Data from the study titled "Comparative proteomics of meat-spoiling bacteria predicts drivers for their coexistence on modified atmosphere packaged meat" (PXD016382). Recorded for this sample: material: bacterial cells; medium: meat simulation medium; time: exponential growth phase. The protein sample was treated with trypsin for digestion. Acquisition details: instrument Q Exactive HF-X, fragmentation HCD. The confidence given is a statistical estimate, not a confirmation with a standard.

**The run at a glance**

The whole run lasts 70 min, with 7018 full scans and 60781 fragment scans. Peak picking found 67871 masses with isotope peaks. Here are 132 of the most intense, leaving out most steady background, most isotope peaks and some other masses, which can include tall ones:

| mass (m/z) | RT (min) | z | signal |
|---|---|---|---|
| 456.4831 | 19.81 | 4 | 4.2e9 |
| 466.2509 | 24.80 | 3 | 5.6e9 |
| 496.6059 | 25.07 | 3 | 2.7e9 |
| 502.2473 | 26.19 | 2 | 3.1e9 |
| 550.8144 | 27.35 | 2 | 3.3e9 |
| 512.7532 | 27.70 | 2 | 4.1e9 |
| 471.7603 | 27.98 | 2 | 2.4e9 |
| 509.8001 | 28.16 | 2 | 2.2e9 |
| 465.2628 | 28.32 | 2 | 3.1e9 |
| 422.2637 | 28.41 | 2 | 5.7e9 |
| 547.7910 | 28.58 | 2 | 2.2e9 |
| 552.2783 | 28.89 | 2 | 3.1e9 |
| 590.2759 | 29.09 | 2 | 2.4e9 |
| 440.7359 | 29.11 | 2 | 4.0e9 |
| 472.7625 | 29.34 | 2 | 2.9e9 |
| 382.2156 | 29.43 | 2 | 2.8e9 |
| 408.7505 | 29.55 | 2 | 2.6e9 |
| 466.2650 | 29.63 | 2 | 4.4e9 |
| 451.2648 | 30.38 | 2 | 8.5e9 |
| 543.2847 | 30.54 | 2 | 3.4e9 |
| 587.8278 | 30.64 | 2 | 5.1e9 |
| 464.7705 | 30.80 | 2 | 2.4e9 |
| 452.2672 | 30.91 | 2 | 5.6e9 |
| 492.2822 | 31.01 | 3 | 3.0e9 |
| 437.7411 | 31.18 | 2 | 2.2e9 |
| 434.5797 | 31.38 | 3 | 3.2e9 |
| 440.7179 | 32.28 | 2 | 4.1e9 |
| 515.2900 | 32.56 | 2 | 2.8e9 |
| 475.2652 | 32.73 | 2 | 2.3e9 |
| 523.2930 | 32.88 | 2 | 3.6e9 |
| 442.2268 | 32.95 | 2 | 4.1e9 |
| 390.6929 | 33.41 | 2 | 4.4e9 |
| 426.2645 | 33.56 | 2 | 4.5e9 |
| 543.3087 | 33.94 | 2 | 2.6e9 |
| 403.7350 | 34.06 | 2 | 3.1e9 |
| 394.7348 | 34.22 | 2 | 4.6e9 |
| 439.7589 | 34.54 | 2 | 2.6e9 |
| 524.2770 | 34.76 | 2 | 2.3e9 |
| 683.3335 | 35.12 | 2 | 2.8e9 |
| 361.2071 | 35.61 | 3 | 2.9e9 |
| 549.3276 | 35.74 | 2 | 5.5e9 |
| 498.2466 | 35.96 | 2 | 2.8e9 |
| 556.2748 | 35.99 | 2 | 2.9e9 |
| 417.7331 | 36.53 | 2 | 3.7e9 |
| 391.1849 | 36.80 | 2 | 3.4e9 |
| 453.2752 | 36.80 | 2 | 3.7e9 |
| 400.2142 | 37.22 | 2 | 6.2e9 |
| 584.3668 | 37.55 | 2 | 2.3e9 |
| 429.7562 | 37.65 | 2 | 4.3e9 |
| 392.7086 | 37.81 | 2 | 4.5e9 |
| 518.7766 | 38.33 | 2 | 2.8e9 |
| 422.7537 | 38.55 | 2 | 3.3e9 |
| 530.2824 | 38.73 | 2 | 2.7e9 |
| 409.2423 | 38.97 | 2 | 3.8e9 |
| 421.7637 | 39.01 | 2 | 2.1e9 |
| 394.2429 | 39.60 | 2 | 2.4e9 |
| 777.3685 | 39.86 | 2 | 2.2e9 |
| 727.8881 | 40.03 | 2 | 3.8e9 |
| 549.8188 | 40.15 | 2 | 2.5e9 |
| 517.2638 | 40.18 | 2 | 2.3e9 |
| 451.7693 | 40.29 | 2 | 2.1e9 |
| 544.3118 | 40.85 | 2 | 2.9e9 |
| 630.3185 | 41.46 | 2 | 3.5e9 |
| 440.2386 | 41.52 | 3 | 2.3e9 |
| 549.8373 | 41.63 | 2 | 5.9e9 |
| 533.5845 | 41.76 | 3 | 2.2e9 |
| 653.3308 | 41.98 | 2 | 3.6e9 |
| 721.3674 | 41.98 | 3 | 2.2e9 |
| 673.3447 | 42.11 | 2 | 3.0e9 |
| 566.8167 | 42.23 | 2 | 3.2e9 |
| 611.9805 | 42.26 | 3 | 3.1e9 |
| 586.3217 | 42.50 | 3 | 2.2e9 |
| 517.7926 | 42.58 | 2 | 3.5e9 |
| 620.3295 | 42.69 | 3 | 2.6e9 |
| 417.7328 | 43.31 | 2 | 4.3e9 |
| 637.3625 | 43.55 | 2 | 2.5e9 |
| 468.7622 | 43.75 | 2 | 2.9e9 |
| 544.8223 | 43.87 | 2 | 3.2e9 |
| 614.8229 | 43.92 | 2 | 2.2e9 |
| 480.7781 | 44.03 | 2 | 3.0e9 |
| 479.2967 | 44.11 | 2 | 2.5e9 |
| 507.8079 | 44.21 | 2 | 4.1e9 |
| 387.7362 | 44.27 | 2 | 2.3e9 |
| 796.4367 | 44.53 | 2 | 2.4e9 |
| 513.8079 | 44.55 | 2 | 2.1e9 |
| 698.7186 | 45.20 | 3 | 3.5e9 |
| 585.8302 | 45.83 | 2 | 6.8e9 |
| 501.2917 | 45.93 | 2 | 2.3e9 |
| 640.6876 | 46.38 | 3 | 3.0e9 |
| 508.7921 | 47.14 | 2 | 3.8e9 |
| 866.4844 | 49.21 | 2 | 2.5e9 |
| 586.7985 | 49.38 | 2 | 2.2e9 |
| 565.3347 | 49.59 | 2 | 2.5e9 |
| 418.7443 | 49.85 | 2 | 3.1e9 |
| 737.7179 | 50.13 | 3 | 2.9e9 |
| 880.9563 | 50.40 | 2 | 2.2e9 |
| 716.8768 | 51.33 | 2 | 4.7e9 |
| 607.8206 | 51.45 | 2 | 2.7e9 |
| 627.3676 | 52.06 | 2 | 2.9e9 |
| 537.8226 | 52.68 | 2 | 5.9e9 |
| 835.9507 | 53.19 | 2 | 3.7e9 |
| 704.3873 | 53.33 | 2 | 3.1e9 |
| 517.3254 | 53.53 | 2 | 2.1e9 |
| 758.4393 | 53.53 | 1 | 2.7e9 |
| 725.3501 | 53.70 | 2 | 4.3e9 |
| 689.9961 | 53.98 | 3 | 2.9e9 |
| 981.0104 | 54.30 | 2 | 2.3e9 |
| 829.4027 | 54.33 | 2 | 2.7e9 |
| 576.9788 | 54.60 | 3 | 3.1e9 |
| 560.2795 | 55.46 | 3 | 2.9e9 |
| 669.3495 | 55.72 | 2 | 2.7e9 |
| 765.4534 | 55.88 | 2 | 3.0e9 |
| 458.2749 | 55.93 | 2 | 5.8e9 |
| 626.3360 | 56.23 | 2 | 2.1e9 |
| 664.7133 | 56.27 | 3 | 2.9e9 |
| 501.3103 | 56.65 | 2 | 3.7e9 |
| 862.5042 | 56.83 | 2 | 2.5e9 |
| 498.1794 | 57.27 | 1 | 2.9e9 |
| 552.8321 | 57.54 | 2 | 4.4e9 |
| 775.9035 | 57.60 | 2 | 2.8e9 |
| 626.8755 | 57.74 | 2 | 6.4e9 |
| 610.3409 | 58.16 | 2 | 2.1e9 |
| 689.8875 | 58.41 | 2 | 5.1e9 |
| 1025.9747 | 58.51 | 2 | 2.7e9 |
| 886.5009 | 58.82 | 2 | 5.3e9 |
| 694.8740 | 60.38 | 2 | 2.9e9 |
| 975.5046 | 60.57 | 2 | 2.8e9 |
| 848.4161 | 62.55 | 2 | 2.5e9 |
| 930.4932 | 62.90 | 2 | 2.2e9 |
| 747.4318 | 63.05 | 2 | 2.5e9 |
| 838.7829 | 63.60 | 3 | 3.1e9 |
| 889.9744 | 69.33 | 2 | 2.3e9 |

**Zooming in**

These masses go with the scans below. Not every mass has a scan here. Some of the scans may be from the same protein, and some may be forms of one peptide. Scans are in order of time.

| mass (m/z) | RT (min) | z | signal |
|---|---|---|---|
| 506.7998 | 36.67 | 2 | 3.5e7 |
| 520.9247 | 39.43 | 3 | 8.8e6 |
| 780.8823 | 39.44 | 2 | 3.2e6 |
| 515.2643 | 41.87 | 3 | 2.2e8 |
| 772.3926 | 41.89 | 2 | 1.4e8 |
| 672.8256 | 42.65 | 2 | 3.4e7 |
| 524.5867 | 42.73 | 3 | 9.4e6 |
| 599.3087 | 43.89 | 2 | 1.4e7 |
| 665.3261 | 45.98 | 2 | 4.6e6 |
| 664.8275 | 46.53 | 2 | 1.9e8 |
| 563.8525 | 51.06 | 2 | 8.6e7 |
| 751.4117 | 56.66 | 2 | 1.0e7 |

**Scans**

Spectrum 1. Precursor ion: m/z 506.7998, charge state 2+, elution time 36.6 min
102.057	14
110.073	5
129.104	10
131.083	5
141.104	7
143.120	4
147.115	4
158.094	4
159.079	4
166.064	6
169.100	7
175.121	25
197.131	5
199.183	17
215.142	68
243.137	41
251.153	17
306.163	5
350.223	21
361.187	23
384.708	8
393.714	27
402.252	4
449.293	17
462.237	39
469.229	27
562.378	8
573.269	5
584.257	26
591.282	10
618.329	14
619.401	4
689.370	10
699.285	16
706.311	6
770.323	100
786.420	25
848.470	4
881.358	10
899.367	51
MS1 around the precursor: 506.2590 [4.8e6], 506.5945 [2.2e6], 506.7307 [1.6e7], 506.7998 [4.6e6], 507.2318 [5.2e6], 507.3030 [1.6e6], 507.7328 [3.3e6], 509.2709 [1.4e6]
Plausible peptides:
1. IIPATDINR [90%]
From: Lactoylglutathione lyase (KIJ07_01195, A0ABS7V106)
Annotation: y_1-NH3 at 158.094; y_1 at 175.121; a_2 at 199.183; y_7-H2O(2+) at 384.708; y_7(2+) at 393.714; y_3 at 402.252; y_5 at 618.329; y_6 at 689.370; y_7 at 786.420
Looks chimeric with: IEADDYMR [z=2] - b_2 at 243.137; y_2 at 306.163; y_3 at 469.229; y_4 at 584.257; y_5 at 699.285; y_6 at 770.323; y_7 at 899.367

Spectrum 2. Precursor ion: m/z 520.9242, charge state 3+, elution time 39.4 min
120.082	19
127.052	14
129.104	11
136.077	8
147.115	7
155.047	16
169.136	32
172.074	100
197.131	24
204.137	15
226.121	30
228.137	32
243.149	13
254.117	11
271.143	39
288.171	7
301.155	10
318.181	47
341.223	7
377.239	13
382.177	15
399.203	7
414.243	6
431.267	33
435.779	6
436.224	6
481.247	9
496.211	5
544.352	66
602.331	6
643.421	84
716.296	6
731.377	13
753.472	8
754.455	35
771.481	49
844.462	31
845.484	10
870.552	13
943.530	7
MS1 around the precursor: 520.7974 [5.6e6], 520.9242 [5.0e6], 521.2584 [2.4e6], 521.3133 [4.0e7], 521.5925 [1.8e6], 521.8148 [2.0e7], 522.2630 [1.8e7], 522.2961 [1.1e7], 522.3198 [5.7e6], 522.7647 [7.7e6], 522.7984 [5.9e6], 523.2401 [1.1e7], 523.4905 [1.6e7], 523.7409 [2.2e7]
Plausible peptides:
1. SKSPALNFGYN(deam)SM(ox)K [30%]
From: Small ribosomal subunit protein uS12 (rpsL, A0AB35G0L6), if the peptide is right
Annotation: F immonium at 120.082; y_1-H2O at 129.104; Y immonium at 136.077; y_1 at 147.115; y_4 at 496.211; y_6 at 716.296

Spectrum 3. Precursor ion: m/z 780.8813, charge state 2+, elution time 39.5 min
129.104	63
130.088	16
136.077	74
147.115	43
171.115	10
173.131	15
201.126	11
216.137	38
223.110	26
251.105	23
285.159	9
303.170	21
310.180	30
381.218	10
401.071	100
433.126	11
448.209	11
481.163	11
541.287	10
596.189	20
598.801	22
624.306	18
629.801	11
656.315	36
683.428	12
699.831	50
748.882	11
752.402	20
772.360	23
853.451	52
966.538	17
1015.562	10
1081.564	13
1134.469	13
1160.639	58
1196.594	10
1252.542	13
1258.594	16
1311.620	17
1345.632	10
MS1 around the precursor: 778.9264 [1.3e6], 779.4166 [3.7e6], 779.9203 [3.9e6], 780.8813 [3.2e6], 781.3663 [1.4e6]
Plausible peptides:
1. SKSPALN(deam)FGYNSM(ox)K [35%]
2. SKSPALNFGYN(deam)SM(ox)K [15%]
From: Small ribosomal subunit protein uS12 (rpsL, A0AB35G0L6), if the peptide is right
Annotation (first sequence): y_1-H2O at 129.104; y_1-NH3 at 130.088; Y immonium at 136.077; y_1 at 147.115; b_2 at 216.137; b_3-H2O at 285.159; b_3 at 303.170; y_11(2+) at 629.801; p-CH4SO(2+) at 748.882; y_11 at 1258.594; y_12 at 1345.632

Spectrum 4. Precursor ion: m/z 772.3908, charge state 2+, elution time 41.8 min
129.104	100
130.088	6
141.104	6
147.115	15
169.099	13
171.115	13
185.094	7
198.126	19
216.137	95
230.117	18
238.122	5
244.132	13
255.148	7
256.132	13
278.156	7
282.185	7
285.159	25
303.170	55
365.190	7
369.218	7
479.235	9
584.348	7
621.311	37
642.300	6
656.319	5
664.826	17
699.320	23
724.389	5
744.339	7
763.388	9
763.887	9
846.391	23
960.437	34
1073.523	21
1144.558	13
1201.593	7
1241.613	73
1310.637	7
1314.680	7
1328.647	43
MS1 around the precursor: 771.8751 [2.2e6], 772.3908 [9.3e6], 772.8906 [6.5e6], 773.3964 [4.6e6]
Plausible peptides:
1. SKSPALNFGYNSMK [99%]
From: Small ribosomal subunit protein uS12 (rpsL, A0AB35G0L6)
Annotation: y_1-H2O at 129.104; y_1-NH3 at 130.088; internal-PA-CO at 141.104; y_1 at 147.115; internal-PA at 169.099; internal-SP at 185.094; b_2-H2O at 198.126; b_2 at 216.137; internal-SPA-H2O at 238.122; internal-SPA at 256.132; y_2 at 278.156; internal-PAL at 282.185; b_3-H2O at 285.159; b_3 at 303.170; y_3 at 365.190; internal-SPAL at 369.218; y_4 at 479.235; b_6 at 584.348; y_11(2+) at 621.311; y_5 at 642.300; y_12-NH3(2+) at 656.319; y_12(2+) at 664.826; y_6 at 699.320; p-H2O(2+) at 763.388; p-H2O(2+) M+1 at 763.887; y_7 at 846.391; y_8 at 960.437; y_9 at 1073.523; y_10 at 1144.558; y_11 at 1241.613; y_12-H2O at 1310.637; y_12 at 1328.647

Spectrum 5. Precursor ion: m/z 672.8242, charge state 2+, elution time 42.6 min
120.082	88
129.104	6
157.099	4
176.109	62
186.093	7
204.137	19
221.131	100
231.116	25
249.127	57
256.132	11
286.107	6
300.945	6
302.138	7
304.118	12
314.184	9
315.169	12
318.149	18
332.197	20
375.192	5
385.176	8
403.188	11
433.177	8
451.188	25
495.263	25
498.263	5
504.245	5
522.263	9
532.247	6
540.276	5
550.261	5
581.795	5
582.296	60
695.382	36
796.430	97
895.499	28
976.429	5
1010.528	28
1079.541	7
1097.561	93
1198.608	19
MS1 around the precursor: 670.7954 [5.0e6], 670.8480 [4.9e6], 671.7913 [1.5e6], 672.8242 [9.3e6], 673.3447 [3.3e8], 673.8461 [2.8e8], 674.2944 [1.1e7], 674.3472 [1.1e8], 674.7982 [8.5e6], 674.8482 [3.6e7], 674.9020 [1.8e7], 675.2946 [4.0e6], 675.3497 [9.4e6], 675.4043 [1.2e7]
Plausible peptides:
1. SPALNFGYNSM(ox)K [60%]
From: Small ribosomal subunit protein uS12 (rpsL, A0AB35G0L6), if the peptide is right
Annotation: F immonium at 120.082; y_1-H2O at 129.104; a_2 at 157.099; b_3 at 256.132; y_8 at 976.429

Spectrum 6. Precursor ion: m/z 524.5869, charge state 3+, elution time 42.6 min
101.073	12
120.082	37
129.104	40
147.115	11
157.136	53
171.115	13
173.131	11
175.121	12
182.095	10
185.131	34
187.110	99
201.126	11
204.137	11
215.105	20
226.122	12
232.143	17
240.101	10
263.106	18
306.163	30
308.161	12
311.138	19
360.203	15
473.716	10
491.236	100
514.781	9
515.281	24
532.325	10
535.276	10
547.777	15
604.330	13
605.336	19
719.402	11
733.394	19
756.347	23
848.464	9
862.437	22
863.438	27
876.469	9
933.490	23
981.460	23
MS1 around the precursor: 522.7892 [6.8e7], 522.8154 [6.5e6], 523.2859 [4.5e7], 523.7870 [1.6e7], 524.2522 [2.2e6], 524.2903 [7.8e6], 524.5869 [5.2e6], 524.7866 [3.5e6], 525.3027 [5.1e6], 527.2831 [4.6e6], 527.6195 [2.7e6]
Plausible peptides:
1. DVFDLPQSGHENGR via the M+1 peak [90%]
From: Lactoylglutathione lyase (KIJ07_01195, A0ABS7V106)
Annotation: Q immonium at 101.073; F immonium at 120.082; y_1 at 175.121; a_2 at 187.110; b_2 at 215.105; y_2 at 232.143; y_9(2+) at 491.236; y_10(2+) at 547.777; y_7 at 756.347; y_9 at 981.460

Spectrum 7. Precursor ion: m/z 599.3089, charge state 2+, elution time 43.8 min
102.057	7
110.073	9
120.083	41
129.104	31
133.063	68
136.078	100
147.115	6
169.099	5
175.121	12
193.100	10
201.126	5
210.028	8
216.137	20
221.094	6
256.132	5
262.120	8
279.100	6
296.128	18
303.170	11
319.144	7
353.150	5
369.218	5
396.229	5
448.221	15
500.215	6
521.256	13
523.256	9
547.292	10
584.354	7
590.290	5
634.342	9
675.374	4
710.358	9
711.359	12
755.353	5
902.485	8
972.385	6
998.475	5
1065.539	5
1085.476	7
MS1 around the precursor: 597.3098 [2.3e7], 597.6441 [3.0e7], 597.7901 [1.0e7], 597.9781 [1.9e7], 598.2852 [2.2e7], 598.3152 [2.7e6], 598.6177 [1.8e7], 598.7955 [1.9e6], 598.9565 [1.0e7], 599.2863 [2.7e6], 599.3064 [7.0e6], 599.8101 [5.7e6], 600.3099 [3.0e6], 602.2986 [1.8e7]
Compared with scan 4, the neutral mass is about 346.16 Da lighter. Shared peaks include scan 4's b_2, b_3 and b_6. Moved by the same mass: that scan's y_5 to 296.128 (y_2 here), y_6 to 353.150 (y_3 here).
Plausible peptides:
1. SKSPALNFGYN [99%]
From: Small ribosomal subunit protein uS12 (rpsL, A0AB35G0L6)
Annotation: F immonium at 120.083; y_1 at 133.063; Y immonium at 136.078; internal-PA at 169.099; internal-GY-CO at 193.100; b_2 at 216.137; internal-GY at 221.094; internal-SPA at 256.132; internal-NF at 262.120; y_2-NH3 at 279.100; y_2 at 296.128; b_3 at 303.170; internal-NFG at 319.144; y_3 at 353.150; internal-SPAL at 369.218; internal-PALN at 396.229; b_6 at 584.354; b_9 at 902.485

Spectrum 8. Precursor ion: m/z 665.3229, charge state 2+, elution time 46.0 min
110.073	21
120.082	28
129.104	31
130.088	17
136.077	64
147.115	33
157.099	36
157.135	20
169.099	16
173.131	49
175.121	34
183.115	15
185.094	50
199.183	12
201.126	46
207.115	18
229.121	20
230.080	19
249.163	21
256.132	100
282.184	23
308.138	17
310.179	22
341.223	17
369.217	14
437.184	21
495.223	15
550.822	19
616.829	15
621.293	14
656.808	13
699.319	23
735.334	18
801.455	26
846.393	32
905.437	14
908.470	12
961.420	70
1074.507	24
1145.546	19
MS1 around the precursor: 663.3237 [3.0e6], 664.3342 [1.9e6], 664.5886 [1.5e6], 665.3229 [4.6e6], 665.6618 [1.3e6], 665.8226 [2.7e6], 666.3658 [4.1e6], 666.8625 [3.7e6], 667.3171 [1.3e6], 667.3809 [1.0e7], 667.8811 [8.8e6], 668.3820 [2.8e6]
Relative to scan 4, the neutral mass is about 214.14 Da lighter. Recurring here: that scan's y_1, y_6 and y_7.
Plausible peptides:
1. SPALN(deam)FGYNSMK [99%]
From: Small ribosomal subunit protein uS12 (rpsL, A0AB35G0L6)
Annotation: F immonium at 120.082; y_1-H2O at 129.104; y_1-NH3 at 130.088; Y immonium at 136.077; y_1 at 147.115; a_2 at 157.099; internal-PA at 169.099; b_2 at 185.094; internal-LN(deam)-CO at 201.126; internal-LN(deam) at 229.121; b_3 at 256.132; internal-PAL at 282.184; a_4 at 341.223; b_4 at 369.217; p-NH3(2+) at 656.808; y_6 at 699.319; y_7 at 846.393; y_8 at 961.420; y_9 at 1074.507; y_10 at 1145.546

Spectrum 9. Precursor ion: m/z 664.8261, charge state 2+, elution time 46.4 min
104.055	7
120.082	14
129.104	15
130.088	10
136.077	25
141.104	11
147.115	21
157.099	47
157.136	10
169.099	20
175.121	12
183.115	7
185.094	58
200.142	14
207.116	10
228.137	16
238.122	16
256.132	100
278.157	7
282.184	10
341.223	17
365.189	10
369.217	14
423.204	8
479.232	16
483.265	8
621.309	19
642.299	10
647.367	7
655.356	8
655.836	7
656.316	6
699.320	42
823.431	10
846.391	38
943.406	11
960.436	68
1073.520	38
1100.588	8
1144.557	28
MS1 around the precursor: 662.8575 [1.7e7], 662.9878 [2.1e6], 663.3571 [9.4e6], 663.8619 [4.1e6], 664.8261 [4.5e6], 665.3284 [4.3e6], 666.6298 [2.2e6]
Compared with scan 8, this peptide measures about 0.99 Da lighter. Recurring here: scan 8's b_2, b_3, b_4, y_1, y_6 and y_7. Moved by the same mass: scan 8's y_8 to 960.436, y_9 to 1073.520, y_10 to 1144.557.
Plausible peptides:
1. SPALNFGYNSMK [99%]
From: Small ribosomal subunit protein uS12 (rpsL, A0AB35G0L6)
Annotation: M immonium at 104.055; F immonium at 120.082; y_1-H2O at 129.104; y_1-NH3 at 130.088; Y immonium at 136.077; internal-PA-CO at 141.104; y_1 at 147.115; a_2 at 157.099; internal-PA at 169.099; b_2 at 185.094; a_3 at 228.137; b_3-H2O at 238.122; b_3 at 256.132; y_2 at 278.157; internal-PAL at 282.184; a_4 at 341.223; y_3 at 365.189; b_4 at 369.217; y_4 at 479.232; b_5 at 483.265; y_11(2+) at 621.309; y_5 at 642.299; p-NH3(2+) at 656.316; y_6 at 699.320; y_7 at 846.391; y_8-NH3 at 943.406; y_8 at 960.436; y_9 at 1073.520; y_10 at 1144.557

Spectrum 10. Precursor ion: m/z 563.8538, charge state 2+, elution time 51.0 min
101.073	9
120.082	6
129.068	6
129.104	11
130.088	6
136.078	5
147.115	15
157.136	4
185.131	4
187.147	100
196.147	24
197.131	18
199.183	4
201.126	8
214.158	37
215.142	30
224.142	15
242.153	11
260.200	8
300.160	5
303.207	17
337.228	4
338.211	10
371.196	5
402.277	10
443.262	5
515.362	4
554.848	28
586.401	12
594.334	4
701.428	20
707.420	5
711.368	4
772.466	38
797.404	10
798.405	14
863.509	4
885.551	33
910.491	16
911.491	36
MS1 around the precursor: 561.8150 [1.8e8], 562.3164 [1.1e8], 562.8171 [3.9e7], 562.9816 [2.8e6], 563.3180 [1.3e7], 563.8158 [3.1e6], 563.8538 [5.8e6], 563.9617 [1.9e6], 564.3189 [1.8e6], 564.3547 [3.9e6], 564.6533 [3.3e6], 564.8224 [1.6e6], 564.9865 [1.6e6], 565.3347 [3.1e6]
Plausible peptides: unassigned

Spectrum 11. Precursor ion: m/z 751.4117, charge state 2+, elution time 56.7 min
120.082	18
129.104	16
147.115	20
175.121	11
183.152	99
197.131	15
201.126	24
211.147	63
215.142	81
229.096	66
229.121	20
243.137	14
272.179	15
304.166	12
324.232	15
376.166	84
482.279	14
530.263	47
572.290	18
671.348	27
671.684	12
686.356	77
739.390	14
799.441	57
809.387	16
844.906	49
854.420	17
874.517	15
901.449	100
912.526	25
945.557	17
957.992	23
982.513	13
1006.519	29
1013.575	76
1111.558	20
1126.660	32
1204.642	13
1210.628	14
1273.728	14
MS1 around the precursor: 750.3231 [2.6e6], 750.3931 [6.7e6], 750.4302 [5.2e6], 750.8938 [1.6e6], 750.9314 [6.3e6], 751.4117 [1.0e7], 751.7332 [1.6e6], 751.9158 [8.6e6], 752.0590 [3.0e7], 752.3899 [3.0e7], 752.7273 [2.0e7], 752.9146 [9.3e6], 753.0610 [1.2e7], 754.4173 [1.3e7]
Plausible peptides:
1. NNFITIIGVPEER [99%]
From: Lactoylglutathione lyase (KIJ07_01195, A0ABS7V106)
Annotation: F immonium at 120.082; y_1 at 175.121; internal-VP at 197.131; internal-IT at 215.142; b_2 at 229.096; y_2 at 304.166; b_3 at 376.166; y_4 at 530.263; b_5-H2O at 572.290; y_6 at 686.356; y_7 at 799.441; y_8 at 912.526; y_9 at 1013.575; y_10 at 1126.660; y_11 at 1273.728
Looks chimeric with: EIPIIADEYVEKDFGTGMVK [z=3] - y_1 at 147.115; b_2 at 243.137; y_7 at 739.390; y_8 at 854.420; y_9 at 982.513; y_10 at 1111.558; y_11 at 1210.628

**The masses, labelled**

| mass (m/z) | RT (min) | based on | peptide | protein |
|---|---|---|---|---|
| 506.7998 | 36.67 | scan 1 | IIPATDINR | Lactoylglutathione lyase (A0ABS7V106) |
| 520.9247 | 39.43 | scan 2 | SKSPALNFGYN(deam)SM(ox)K (only a guess) | rpsL, if the peptide is right |
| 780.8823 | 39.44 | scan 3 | SKSPALN(deam)FGYNSM(ox)K (only a guess) | rpsL, if the peptide is right |
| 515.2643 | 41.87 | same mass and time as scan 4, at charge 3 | SKSPALNFGYNSMK | rpsL |
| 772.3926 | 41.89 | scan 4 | SKSPALNFGYNSMK | rpsL |
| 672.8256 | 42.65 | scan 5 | SPALNFGYNSM(ox)K (uncertain) | rpsL, if the peptide is right |
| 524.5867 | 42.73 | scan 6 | DVFDLPQSGHENGR via the M+1 peak | Lactoylglutathione lyase (A0ABS7V106) |
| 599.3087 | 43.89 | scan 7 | SKSPALNFGYN | rpsL |
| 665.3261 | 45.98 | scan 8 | SPALN(deam)FGYNSMK | rpsL |
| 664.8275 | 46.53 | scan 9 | SPALNFGYNSMK | rpsL |
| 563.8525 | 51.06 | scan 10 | unassigned | - |
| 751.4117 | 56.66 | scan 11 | NNFITIIGVPEER | Lactoylglutathione lyase (A0ABS7V106) |

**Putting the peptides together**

- Scans 1, 6 and 11: 3 peptides of Lactoylglutathione lyase (KIJ07_01195, A0ABS7V106). These scans cover residues 10-18, 25-38 and 75-87 of its 110 residues.
- Scans 4, 7, 8 and 9: 3 peptides of Small ribosomal subunit protein uS12 (rpsL, A0AB35G0L6). These scans cover residues 19-32 of its 137 residues. Scans 2, 3 and 5 may belong here too.